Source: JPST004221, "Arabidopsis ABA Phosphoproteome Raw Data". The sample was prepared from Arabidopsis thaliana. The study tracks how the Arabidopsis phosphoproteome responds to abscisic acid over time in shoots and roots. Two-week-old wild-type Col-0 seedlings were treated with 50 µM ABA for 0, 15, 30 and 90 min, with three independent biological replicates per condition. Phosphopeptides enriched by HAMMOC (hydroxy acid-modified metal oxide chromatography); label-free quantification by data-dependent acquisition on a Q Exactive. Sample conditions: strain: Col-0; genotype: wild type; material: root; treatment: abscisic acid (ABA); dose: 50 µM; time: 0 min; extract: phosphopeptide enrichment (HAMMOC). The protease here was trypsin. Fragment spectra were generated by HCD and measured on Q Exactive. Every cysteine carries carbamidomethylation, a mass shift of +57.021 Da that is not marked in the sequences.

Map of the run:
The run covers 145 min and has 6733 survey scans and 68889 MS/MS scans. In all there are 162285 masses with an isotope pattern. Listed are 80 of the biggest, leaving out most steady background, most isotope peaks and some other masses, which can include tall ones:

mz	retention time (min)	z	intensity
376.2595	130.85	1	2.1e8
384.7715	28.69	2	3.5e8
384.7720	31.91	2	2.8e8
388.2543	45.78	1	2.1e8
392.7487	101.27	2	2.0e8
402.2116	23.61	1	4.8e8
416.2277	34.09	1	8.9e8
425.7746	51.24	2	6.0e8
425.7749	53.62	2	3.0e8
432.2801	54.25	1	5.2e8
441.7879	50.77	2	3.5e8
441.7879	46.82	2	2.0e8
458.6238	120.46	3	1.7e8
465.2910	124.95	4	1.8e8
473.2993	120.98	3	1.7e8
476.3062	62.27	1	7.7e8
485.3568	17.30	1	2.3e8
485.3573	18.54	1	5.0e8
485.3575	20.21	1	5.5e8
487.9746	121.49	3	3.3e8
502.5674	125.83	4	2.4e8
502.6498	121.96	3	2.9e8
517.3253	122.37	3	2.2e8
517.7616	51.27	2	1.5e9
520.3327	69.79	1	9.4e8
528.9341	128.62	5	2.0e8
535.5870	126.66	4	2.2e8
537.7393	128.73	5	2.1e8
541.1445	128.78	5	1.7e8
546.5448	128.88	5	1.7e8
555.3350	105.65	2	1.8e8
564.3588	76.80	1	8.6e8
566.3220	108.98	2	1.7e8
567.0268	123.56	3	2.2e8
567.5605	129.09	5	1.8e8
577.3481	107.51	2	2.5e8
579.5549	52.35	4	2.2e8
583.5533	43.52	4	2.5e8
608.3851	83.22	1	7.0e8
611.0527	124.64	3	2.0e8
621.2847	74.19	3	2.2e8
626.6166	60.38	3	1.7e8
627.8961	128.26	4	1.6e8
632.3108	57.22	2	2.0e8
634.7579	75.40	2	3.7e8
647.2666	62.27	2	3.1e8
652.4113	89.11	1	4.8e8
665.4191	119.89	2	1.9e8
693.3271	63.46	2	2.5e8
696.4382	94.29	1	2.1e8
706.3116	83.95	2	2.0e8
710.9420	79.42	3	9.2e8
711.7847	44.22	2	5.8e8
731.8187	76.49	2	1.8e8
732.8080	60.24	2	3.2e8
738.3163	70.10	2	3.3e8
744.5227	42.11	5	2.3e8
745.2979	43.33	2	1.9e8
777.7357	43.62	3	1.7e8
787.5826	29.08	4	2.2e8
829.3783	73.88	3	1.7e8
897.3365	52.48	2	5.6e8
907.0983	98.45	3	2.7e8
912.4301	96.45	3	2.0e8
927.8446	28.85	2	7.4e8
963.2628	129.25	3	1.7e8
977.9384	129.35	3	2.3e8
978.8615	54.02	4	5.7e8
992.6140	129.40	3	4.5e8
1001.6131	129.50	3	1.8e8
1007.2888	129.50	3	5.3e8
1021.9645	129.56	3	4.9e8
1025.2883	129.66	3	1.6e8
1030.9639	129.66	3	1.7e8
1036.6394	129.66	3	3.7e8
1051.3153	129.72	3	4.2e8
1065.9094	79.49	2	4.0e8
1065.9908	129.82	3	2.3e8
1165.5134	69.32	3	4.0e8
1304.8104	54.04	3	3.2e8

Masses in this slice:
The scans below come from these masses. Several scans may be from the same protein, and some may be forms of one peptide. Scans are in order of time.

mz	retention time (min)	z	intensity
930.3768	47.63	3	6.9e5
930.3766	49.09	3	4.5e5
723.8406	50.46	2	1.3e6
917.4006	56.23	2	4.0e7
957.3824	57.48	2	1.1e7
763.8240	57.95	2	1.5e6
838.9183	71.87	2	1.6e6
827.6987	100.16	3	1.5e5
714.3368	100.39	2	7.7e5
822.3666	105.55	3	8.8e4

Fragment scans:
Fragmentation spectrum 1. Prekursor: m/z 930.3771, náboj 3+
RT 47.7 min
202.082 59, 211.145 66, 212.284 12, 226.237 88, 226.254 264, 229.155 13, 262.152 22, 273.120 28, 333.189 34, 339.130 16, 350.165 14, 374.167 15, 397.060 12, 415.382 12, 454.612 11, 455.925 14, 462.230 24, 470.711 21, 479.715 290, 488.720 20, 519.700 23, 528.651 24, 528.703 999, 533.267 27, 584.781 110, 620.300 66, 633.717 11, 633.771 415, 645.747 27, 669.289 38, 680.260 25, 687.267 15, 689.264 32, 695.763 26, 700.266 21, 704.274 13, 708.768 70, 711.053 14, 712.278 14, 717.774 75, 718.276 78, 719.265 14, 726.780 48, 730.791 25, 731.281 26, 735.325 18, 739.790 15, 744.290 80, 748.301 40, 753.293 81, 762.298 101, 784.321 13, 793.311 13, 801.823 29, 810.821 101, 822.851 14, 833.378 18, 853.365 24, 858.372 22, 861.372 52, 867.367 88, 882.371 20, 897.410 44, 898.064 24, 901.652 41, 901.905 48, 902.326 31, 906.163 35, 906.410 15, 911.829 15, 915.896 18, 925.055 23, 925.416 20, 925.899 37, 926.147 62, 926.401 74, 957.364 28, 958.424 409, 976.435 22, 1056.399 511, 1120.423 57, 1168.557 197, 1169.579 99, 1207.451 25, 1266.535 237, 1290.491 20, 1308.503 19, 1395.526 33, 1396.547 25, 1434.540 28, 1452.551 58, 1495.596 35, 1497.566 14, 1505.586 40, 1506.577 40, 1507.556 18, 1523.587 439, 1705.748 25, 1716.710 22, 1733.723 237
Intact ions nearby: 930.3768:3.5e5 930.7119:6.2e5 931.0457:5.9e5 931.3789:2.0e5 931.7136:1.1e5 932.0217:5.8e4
Ions assigned: y2+ = 262.15; y3+ = 333.19; y4+ = 462.23; y5+ = 533.27; y6+ = 620.30; y7+ = 735.33; y8+ = 902.33; y10+ = 1056.40; y10++ = 528.70; y12+ = 1266.54; y12++ = 633.77; y13++ = 669.29; b2+ = 202.08; b3+ = 273.12; b4+ = 374.17; b10+ = 1120.42; b11+ = 1207.45; b12+ = 1308.50; b13+ = 1395.53; b14+ = 1452.55; b14++ = 726.78; b15+ = 1523.59; b15++ = 762.30; b16++ = 810.82; b17+ = 1733.72; b17++ = 867.37; b18++ = 915.90; y9-H3PO4+ = 861.37; y10-H3PO4+ = 958.42; y10-H3PO4++ = 479.72; y10-H2O++ = 519.70; y12-H3PO4+ = 1168.56; y12-H3PO4++ = 584.78; y19-H3PO4++ = 925.42; b12-H2O+ = 1290.49; b12-H2O++ = 645.75; b13-H2O++ = 689.26; b14-H2O+ = 1434.54; b14-H2O++ = 717.77; b15-H2O+ = 1505.59; b15-H2O++ = 753.29; b16-H2O++ = 801.82; b17-NH3+ = 1716.71; a15+ = 1495.60; PL internal = 211.15; b14-H2O++ isotope = 718.28; b15-H2O+ isotope = 1506.58
Best candidate: SNATSEDHDYSTSGAPLPGS(ph)DSAEASR
Conf.: 95%
From: hypothetical protein (AT9943_LOCUS10427, A0A7G2EK30)

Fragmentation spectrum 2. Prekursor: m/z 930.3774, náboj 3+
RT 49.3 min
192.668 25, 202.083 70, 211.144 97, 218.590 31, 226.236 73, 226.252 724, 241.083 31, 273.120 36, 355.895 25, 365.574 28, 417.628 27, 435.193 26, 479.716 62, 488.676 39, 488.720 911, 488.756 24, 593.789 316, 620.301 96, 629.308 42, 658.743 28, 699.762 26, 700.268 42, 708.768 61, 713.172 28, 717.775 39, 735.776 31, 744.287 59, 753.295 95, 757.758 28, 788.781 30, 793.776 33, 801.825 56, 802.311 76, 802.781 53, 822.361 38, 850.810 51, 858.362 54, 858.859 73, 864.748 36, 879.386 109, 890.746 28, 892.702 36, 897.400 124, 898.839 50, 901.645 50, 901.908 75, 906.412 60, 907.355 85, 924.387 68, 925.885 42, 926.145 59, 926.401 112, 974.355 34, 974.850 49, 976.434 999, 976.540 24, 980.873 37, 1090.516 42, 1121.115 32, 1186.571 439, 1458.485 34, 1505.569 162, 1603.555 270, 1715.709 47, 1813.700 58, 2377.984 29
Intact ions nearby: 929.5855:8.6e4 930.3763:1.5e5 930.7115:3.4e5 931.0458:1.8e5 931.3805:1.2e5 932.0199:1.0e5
Ions assigned: y6+ = 620.30; y8+ = 822.36; y9+ = 879.39; y10+ = 976.43; y10++ = 488.72; y12+ = 1186.57; y12++ = 593.79; y13++ = 629.31; b2+ = 202.08; b3+ = 273.12; b15+ = 1603.56; b16++ = 850.81; b17+ = 1813.70; b17++ = 907.36; y10-H2O++ = 479.72; b14-H3PO4++ = 717.78; b14-H2O++ = 757.76; b15-H3PO4+ = 1505.57; b15-H3PO4++ = 753.30; b15-NH3++ = 793.78; b16-H3PO4++ = 801.83; b17-H3PO4+ = 1715.71; b17-H3PO4++ = 858.36; b17-NH3++ = 898.84; PL internal = 211.14; b17-H3PO4++ isotope = 858.86
Best candidate: SNATSEDHDYS(ph)TSGAPLPGSDSAEASR
Conf.: 30%
Next best: SNATSEDHDYSTS(ph)GAPLPGSDSAEASR (prob. 20%); SNATS(ph)EDHDYSTSGAPLPGSDSAEASR (prob. 15%); SNAT(ph)SEDHDYSTSGAPLPGSDSAEASR (prob. 10%)
From: hypothetical protein (AT9943_LOCUS10427, A0A7G2EK30), if the peptide is right

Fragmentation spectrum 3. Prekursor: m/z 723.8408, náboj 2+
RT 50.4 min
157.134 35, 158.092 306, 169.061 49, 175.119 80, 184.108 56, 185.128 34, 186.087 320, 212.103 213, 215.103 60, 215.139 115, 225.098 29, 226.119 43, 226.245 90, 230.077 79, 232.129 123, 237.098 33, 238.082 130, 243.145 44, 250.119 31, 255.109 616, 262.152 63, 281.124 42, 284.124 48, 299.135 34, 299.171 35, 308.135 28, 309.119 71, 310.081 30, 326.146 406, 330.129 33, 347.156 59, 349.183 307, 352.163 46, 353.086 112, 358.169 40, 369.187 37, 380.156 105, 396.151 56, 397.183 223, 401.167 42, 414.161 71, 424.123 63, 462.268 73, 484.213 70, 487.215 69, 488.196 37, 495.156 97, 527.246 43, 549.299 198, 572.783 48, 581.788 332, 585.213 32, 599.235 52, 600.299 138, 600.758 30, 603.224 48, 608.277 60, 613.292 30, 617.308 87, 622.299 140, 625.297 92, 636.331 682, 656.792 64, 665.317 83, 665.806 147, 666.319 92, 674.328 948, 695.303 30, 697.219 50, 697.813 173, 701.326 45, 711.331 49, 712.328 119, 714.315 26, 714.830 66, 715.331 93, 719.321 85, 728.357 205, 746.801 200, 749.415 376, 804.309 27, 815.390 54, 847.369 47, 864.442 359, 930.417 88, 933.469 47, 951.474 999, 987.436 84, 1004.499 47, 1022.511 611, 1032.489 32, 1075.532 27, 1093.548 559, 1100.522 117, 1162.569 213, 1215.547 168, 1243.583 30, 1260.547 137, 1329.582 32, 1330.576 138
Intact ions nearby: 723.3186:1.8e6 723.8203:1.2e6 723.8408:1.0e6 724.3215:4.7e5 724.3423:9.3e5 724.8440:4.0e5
Ions assigned: y2+ = 232.13; y3+ = 347.16; y7+ = 719.32; b2+ = 243.15; b3+ = 358.17; b4+ = 487.22; b5+ = 600.30; b6+ = 728.36; b7+ = 815.39; b8+ = 930.42; b9+ = 987.44; b10+ = 1100.52; b11+ = 1215.55; b11++ = 608.28; b12+ = 1329.58; y2-NH3+ = 215.10; y3-NH3+ = 330.13; b2-NH3+ = 226.12; b6-NH3+ = 711.33; b12-NH3++ = 656.79; p-H2O++ = 714.83; p-NH3++ = 715.33
Best candidate: NKDELQSDGLDNV
Conf.: 90%
From: hypothetical protein (AT9943_LOCUS10427, A0A7G2EK30)

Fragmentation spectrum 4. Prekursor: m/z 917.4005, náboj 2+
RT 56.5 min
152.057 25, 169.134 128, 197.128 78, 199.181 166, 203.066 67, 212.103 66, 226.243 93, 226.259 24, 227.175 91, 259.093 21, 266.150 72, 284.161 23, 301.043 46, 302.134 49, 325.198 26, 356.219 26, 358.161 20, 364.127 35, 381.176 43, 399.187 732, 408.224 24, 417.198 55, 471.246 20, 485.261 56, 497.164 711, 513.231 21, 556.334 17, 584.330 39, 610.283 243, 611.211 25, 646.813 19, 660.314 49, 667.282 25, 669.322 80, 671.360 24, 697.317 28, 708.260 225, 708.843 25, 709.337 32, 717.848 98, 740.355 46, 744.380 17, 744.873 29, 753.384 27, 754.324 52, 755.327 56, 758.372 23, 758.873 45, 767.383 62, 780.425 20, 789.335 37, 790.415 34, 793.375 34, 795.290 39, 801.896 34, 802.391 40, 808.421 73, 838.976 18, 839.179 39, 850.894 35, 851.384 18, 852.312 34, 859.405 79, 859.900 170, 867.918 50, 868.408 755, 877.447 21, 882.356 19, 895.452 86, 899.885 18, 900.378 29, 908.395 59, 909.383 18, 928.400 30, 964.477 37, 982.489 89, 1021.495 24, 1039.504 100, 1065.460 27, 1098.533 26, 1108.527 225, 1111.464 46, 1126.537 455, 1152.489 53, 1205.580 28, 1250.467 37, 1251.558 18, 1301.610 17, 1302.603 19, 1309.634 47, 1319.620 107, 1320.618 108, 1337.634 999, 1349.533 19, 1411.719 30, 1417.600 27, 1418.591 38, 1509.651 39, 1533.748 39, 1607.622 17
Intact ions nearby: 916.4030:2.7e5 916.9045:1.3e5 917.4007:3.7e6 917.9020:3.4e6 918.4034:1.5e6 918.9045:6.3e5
Ions assigned: y2+ = 301.04; y4+ = 497.16; y5+ = 611.21; y6+ = 708.26; y7+ = 795.29; y8+ = 852.31; y12+ = 1250.47; y13+ = 1349.53; y15+ = 1607.62; b2+ = 227.18; b3+ = 356.22; b4+ = 485.26; b5+ = 584.33; b6+ = 671.36; b7+ = 808.42; b8+ = 895.45; b9+ = 982.49; b10+ = 1039.50; b11+ = 1126.54; b13+ = 1337.63; b13++ = 669.32; b14++ = 717.85; b15+ = 1533.75; b15++ = 767.38; y2-H3PO4+ = 203.07; y3-H3PO4+ = 302.13; y4-H3PO4+ = 399.19; y5-H3PO4+ = 513.23; y6-H3PO4+ = 610.28; y7-H3PO4+ = 697.32; y10-H3PO4+ = 928.40; y11-H3PO4+ = 1065.46; y12-H3PO4+ = 1152.49; y13-H3PO4+ = 1251.56; y15-H3PO4+ = 1509.65; y15-H3PO4++ = 755.33; b7-H2O+ = 790.42; b8-H2O+ = 877.45; b9-H2O+ = 964.48; b10-H2O+ = 1021.50; b11-H2O+ = 1108.53; b12-H2O+ = 1205.58; b13-H2O+ = 1319.62; b13-NH3+ = 1320.62; b13-H2O++ = 660.31; b14-H2O++ = 708.84; b14-NH3++ = 709.34; b15-H2O++ = 758.37; b15-NH3++ = 758.87; b16-H3PO4++ = 801.90; a2+ = 199.18; a5+ = 556.33; a7+ = 780.43; a13+ = 1309.63; p-H3PO4++ = 868.41; p-H2O++ = 908.40; PV-CO internal = 169.13; PV internal = 197.13; PN internal = 212.10; EE internal = 259.09; EEV internal = 358.16; PVS(ph) internal = 364.13; PNPV internal = 408.22; IEEV internal = 471.25; b16-H3PO4++ isotope = 802.39
Best candidate: LIEEVSHSSGSPNPVS(ph)D
Conf.: 99%
From: hypothetical protein (AT9943_LOCUS9940, A0A7G2EF54)

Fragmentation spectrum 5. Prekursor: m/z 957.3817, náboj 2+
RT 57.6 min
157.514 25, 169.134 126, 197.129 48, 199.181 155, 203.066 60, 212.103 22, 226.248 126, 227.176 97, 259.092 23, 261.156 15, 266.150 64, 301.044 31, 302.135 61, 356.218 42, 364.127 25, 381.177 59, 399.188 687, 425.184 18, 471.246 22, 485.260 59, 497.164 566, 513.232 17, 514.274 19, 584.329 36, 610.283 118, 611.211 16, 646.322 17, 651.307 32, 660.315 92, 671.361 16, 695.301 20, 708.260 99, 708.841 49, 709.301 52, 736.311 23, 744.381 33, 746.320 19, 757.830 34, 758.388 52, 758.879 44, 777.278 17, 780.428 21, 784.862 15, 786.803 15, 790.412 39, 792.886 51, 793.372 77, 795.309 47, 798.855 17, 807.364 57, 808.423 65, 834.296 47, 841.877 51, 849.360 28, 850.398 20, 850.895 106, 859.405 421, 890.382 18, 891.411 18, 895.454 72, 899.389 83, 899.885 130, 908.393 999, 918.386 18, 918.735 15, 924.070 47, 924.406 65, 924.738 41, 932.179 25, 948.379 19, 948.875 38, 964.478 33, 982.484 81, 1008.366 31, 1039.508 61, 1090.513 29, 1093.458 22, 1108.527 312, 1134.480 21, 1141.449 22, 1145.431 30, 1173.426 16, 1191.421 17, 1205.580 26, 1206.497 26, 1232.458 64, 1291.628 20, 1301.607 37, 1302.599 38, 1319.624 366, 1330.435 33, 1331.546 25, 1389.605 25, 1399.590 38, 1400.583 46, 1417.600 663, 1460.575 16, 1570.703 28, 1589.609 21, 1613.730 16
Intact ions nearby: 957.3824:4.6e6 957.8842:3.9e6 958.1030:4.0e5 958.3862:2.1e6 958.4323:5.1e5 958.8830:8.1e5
Relative to scan 4, the neutral mass is about 79.96 Da heavier. Shared peaks include scan 4's b7+, b8+, b9+, b10+, y2+, y4+, y5+ and y6+. Shifted by that mass, divided by the ion's charge: scan 4's b11+ to 1206.50, b13+ to 1417.60, b13++ to 709.30, b14++ to 757.83, b15+ to 1613.73.
Ions assigned: y2+ = 301.04; y4+ = 497.16; y5+ = 611.21; y6+ = 708.26; y12+ = 1330.44; b2+ = 227.18; b3+ = 356.22; b4+ = 485.26; b5+ = 584.33; b6+ = 671.36; b7+ = 808.42; b8+ = 895.45; b9+ = 982.48; b10+ = 1039.51; b11+ = 1206.50; b13+ = 1417.60; b13++ = 709.30; b14++ = 757.83; b15+ = 1613.73; b15++ = 807.36; y2-H3PO4+ = 203.07; y3-H3PO4+ = 302.14; y4-H3PO4+ = 399.19; y5-H3PO4+ = 513.23; y6-H3PO4+ = 610.28; y7-H3PO4+ = 777.28; y8-H3PO4+ = 834.30; y10-H3PO4+ = 1008.37; y11-H3PO4+ = 1145.43; y12-H3PO4+ = 1232.46; y14-H3PO4+ = 1460.58; y15-H3PO4+ = 1589.61; y15-H3PO4++ = 795.31; b7-H2O+ = 790.41; b9-H2O+ = 964.48; b11-H3PO4+ = 1108.53; b12-H3PO4+ = 1205.58; b13-H3PO4+ = 1319.62; b13-H2O+ = 1399.59; b13-NH3+ = 1400.58; b13-H3PO4++ = 660.32; b14-H3PO4++ = 708.84; b15-NH3++ = 798.86; b16-H3PO4++ = 841.88; a2+ = 199.18; a7+ = 780.43; a13+ = 1389.61; p-H3PO4++ = 908.39; p-H2O++ = 948.38; p-NH3++ = 948.88; PV-CO internal = 169.13; PV internal = 197.13; PN internal = 212.10; EE internal = 259.09; PVS(ph) internal = 364.13; IEEV internal = 471.25
Best candidate: LIEEVSHSSGS(ph)PNPVS(ph)D
Conf.: 99%
From: hypothetical protein (AT9943_LOCUS9940, A0A7G2EF54)

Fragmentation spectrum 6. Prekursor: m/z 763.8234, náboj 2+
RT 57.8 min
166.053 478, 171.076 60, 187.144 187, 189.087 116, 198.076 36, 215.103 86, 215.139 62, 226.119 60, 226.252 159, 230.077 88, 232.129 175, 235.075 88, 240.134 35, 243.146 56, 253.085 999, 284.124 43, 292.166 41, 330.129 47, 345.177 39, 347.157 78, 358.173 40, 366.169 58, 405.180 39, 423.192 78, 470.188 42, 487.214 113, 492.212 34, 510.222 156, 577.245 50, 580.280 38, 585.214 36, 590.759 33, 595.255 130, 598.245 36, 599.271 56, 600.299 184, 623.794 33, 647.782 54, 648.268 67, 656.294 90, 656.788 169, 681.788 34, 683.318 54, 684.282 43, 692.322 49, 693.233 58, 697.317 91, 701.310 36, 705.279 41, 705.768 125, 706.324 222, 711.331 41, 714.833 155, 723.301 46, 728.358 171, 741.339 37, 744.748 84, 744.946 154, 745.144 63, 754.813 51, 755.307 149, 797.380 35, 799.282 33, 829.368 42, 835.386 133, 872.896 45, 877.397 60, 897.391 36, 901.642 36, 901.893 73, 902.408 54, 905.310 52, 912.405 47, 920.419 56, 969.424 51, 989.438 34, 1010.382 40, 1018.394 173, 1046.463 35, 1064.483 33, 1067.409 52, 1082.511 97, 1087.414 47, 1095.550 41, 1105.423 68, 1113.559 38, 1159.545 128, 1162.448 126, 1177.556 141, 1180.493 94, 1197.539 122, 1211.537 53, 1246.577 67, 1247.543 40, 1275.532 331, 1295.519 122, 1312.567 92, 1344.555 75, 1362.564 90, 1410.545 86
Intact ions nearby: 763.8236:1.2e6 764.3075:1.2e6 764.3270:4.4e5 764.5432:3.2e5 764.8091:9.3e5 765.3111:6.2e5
Compared with scan 3, this peptide measures about 79.97 Da heavier. Shared peaks include scan 3's b2+, b3+, b4+, b5+, b6+, y2+ and y3+. Shifted by that mass, divided by the ion's charge: scan 3's b8+ to 1010.38, b9+ to 1067.41, b10+ to 1180.49, b11+ to 1295.52, b11++ to 648.27.
Ions assigned: y2+ = 232.13; y3+ = 347.16; y7+ = 799.28; b2+ = 243.15; b3+ = 358.17; b4+ = 487.21; b5+ = 600.30; b6+ = 728.36; b8+ = 1010.38; b9+ = 1067.41; b10+ = 1180.49; b11+ = 1295.52; b11++ = 648.27; b12++ = 705.28; y2-NH3+ = 215.10; y3-NH3+ = 330.13; y7-H3PO4+ = 701.31; y8-H3PO4+ = 829.37; b2-NH3+ = 226.12; b4-NH3+ = 470.19; b6-NH3+ = 711.33; b7-H3PO4+ = 797.38; b8-H3PO4+ = 912.41; b9-H3PO4+ = 969.42; b10-H3PO4+ = 1082.51; b11-H3PO4+ = 1197.54; b11-H3PO4++ = 599.27; b12-H3PO4++ = 656.29; p-H3PO4++ = 714.83; p-H2O++ = 754.81; p-NH3++ = 755.31
Best candidate: NKDELQS(ph)DGLDNV
Conf.: 99%
From: hypothetical protein (AT9943_LOCUS10427, A0A7G2EK30)

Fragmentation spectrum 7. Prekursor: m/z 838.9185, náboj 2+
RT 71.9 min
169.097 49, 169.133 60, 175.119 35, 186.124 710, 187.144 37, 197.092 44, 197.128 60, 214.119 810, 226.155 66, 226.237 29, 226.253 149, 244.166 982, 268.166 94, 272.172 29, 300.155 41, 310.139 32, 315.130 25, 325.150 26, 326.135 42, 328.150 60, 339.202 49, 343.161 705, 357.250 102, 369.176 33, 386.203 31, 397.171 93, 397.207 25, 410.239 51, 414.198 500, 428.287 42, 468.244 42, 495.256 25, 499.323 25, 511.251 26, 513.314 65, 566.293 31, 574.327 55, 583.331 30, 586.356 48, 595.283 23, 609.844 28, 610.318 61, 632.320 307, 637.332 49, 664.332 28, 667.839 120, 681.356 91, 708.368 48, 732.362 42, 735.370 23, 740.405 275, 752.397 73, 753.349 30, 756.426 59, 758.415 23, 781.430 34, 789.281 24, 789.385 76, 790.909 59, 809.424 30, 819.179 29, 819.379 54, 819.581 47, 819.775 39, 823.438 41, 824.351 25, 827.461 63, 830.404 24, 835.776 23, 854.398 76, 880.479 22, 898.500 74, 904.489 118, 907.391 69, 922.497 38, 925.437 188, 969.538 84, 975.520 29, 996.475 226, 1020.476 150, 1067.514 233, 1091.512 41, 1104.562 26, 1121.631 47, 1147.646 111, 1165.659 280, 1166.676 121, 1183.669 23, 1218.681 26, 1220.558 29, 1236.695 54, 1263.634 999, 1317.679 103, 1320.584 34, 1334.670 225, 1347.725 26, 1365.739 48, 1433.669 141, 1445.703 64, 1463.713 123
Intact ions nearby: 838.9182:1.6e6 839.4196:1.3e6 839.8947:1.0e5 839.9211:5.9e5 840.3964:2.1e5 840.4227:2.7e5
Ions assigned: y2+ = 244.17; y3+ = 357.25; y4+ = 428.29; y5+ = 499.32; y6+ = 586.36; y7+ = 753.35; y8+ = 854.40; y9+ = 925.44; y10+ = 996.48; y11+ = 1067.51; y13+ = 1263.63; y13++ = 632.32; y14+ = 1334.67; y14++ = 667.84; y15+ = 1463.71; y15++ = 732.36; b2+ = 214.12; b3+ = 343.16; b4+ = 414.20; b5+ = 511.25; b6+ = 610.32; b7+ = 681.36; b8+ = 752.40; b9+ = 823.44; b14+ = 1320.58; b15+ = 1433.67; y2-H2O+ = 226.16; y8-H3PO4+ = 756.43; y9-H3PO4+ = 827.46; y10-H3PO4+ = 898.50; y11-H3PO4+ = 969.54; y13-H3PO4+ = 1165.66; y13-H3PO4++ = 583.33; y14-H3PO4+ = 1236.70; y15-H3PO4+ = 1365.74; y15-H2O+ = 1445.70; b2-NH3+ = 197.09; b3-H2O+ = 325.15; b3-NH3+ = 326.14; b4-NH3+ = 397.17; b7-NH3+ = 664.33; b8-NH3+ = 735.37; a2+ = 186.12; a4+ = 386.20; p-NH3++ = 830.40; AP internal = 169.10; PV-CO internal = 169.13; PV internal = 197.13; APV internal = 268.17; VEA internal = 300.16; APVA internal = 339.20; VEAP internal = 397.21; PVAAA internal = 410.24
Best candidate: NVEAPVAAATS(ph)SAAIPK
Conf.: 90%
Next best: NVEAPVAAAT(ph)SSAAIPK (prob. 5%)
From: hypothetical protein (AT9943_LOCUS9940, A0A7G2EF54)

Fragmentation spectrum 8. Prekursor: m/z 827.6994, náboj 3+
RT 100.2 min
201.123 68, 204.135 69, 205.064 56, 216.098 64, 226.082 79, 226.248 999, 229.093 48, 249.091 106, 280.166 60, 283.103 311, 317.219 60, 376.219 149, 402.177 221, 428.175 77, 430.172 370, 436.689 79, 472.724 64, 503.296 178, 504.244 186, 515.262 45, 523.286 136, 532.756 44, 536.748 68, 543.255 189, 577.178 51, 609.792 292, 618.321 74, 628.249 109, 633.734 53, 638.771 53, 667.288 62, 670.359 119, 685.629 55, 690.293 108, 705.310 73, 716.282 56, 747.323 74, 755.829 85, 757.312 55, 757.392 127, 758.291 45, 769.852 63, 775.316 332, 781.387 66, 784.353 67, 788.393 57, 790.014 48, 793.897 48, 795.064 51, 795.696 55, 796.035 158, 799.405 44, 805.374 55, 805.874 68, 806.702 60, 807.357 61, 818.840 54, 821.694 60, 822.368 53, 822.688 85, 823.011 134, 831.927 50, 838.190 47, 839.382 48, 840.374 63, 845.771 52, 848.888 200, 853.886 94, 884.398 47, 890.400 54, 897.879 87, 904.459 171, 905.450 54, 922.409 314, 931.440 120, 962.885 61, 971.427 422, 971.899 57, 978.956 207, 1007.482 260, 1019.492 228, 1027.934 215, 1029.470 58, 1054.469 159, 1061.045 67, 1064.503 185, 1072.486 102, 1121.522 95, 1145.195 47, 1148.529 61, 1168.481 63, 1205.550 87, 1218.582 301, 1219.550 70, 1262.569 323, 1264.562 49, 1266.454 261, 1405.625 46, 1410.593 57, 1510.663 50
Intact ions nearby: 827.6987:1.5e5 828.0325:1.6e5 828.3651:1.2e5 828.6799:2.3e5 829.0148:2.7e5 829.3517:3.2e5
Ions assigned: y3+ = 376.22; y4+ = 523.29; y5+ = 670.36; y6+ = 757.39; y7+ = 904.46; y8+ = 1019.49; y9+ = 1148.53; y10+ = 1205.55; y11+ = 1262.57; y12++ = 705.31; y13+ = 1510.66; y13++ = 755.83; y14++ = 805.37; y15++ = 853.89; b2+ = 229.09; b5+ = 628.25; b6+ = 775.32; b7++ = 436.69; b8+ = 971.43; b9+ = 1072.49; b9++ = 536.75; b11++ = 638.77; b12++ = 667.29; y13-NH3++ = 747.32; b6-H2O+ = 757.31; b6-NH3+ = 758.29; b7-NH3++ = 428.18; b9-H2O+ = 1054.47; p-H2O+++ = 821.69; y14++ isotope = 805.87
Best candidate: NNFHDFPVTM(ox)GGEDFSFFTQK
Conf.: 99%
From: hypothetical protein (AT9943_LOCUS9940, A0A7G2EF54)

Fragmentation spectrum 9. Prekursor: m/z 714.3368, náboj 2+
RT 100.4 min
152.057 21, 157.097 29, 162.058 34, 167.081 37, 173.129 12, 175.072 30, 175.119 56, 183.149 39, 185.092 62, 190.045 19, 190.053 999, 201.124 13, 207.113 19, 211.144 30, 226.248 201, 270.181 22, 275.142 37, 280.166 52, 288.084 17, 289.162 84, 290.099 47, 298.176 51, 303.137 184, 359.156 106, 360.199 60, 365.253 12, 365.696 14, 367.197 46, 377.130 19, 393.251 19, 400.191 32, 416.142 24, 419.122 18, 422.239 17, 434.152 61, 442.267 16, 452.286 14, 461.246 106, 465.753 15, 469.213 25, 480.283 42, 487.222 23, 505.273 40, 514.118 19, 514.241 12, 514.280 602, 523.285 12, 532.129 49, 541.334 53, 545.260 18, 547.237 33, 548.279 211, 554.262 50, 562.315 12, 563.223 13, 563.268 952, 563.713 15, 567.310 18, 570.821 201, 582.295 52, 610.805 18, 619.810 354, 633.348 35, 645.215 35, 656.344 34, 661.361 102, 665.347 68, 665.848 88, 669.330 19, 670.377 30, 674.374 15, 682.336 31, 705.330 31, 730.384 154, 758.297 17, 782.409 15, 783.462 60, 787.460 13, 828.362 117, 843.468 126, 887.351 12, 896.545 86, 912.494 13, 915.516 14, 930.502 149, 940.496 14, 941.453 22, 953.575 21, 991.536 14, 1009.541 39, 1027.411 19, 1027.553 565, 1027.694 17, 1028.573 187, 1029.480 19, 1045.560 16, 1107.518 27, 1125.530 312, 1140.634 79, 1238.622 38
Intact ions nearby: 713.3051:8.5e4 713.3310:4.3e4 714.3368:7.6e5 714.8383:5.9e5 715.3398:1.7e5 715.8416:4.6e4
Ions assigned: y1+ = 175.12; y2+ = 289.16; y3+ = 360.20; y4+ = 461.25; y5+ = 548.28; y6+ = 661.36; y7+ = 828.36; y8+ = 941.45; y10+ = 1125.53; y10++ = 563.27; y11+ = 1238.62; y11++ = 619.81; b1+ = 190.05; b2+ = 303.14; b3+ = 400.19; b4+ = 487.22; y7-H3PO4+ = 730.38; y7-H3PO4++ = 365.70; y8-H3PO4+ = 843.47; y8-H3PO4++ = 422.24; y9-H3PO4+ = 930.50; y9-H3PO4++ = 465.75; y10-H3PO4+ = 1027.55; y10-H2O+ = 1107.52; y10-H3PO4++ = 514.28; y10-H2O++ = 554.26; y11-H3PO4+ = 1140.63; y11-H3PO4++ = 570.82; y11-H2O++ = 610.81; b4-H2O+ = 469.21; b5-H2O+ = 582.30; b6-H3PO4+ = 669.33; b7-H3PO4+ = 782.41; a1+ = 162.06; a2+ = 275.14; p-H3PO4++ = 665.35; p-CH4SO++ = 682.34; p-H2O++ = 705.33; PS-CO internal = 157.10; PS-H2O internal = 167.08; SL-CO internal = 173.13; LP-CO internal = 183.15; PS internal = 185.09; SL internal = 201.12; LP internal = 211.14; LPS-H2O internal = 280.17; LPS internal = 298.18; p-H3PO4++ isotope = 665.85
Best candidate: (ac)-M(ox)LPSLS(ph)LSTANR
Conf.: 99%
From: Arogenate dehydrogenase 1, chloroplastic (TYRAAT1, Q944B6)

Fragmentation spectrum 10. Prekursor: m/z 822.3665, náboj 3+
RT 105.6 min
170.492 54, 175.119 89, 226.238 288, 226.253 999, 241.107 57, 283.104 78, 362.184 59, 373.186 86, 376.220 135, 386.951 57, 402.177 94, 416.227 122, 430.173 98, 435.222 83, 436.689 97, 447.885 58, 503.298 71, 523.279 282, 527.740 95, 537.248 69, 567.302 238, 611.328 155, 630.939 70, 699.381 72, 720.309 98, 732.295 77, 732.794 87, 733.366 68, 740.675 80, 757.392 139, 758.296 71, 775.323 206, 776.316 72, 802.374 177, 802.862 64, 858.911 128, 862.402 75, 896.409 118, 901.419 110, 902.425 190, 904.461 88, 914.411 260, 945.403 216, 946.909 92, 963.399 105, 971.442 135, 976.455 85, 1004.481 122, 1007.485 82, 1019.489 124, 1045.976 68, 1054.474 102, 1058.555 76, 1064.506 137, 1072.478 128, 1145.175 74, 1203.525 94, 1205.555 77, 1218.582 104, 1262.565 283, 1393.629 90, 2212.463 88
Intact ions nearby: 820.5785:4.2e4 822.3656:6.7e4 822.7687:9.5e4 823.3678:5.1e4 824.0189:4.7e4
Against scan 8, this peptide measures about 16.00 Da lighter. Shared peaks include scan 8's b9+, y3+, y4+, y6+, y7+, y8+, y10+ and y11+.
Ions assigned: y3+ = 376.22; y4+ = 523.28; y6+ = 757.39; y7+ = 904.46; y8+ = 1019.49; y10+ = 1205.56; y11+ = 1262.57; y12+ = 1393.63; b6+ = 775.32; b7++ = 436.69; b8+ = 971.44; b9+ = 1072.48; b10+ = 1203.53; b6-NH3+ = 758.30; b9-H2O+ = 1054.47; b9-H2O++ = 527.74; b17-NH3++ = 963.40
Best candidate: NNFHDFPVTMGGEDFSFFTQK
Conf.: 99%
From: hypothetical protein (AT9943_LOCUS9940, A0A7G2EF54)

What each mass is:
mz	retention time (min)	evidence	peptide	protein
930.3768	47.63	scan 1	SNATSEDHDYSTSGAPLPGS(ph)DSAEASR	hypothetical protein (A0A7G2EK30)
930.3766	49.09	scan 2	SNATSEDHDYS(ph)TSGAPLPGSDSAEASR (only a guess)	hypothetical protein (A0A7G2EK30), if the peptide is right
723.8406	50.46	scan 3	NKDELQSDGLDNV	hypothetical protein (A0A7G2EK30)
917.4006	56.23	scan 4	LIEEVSHSSGSPNPVS(ph)D	hypothetical protein (A0A7G2EF54)
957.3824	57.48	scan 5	LIEEVSHSSGS(ph)PNPVS(ph)D	hypothetical protein (A0A7G2EF54)
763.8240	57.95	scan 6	NKDELQS(ph)DGLDNV	hypothetical protein (A0A7G2EK30)
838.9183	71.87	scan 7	NVEAPVAAATS(ph)SAAIPK (site uncertain)	hypothetical protein (A0A7G2EF54)
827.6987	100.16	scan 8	NNFHDFPVTM(ox)GGEDFSFFTQK	hypothetical protein (A0A7G2EF54)
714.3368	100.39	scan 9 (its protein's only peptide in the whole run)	(ac)-M(ox)LPSLS(ph)LSTANR	TYRAAT1 (rests on one peptide)
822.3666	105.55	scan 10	NNFHDFPVTMGGEDFSFFTQK	hypothetical protein (A0A7G2EF54)

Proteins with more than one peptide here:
- Scans 1, 3 and 6: 2 peptides of hypothetical protein (AT9943_LOCUS10427, A0A7G2EK30). These scans cover residues 661-687 and 710-722 of its 722 residues. Scan 2 may belong here too.
- Scans 4, 5, 7, 8 and 10: 3 peptides of hypothetical protein (AT9943_LOCUS9940, A0A7G2EF54). These scans cover residues 317-337, 678-694 and 894-910 of its 910 residues.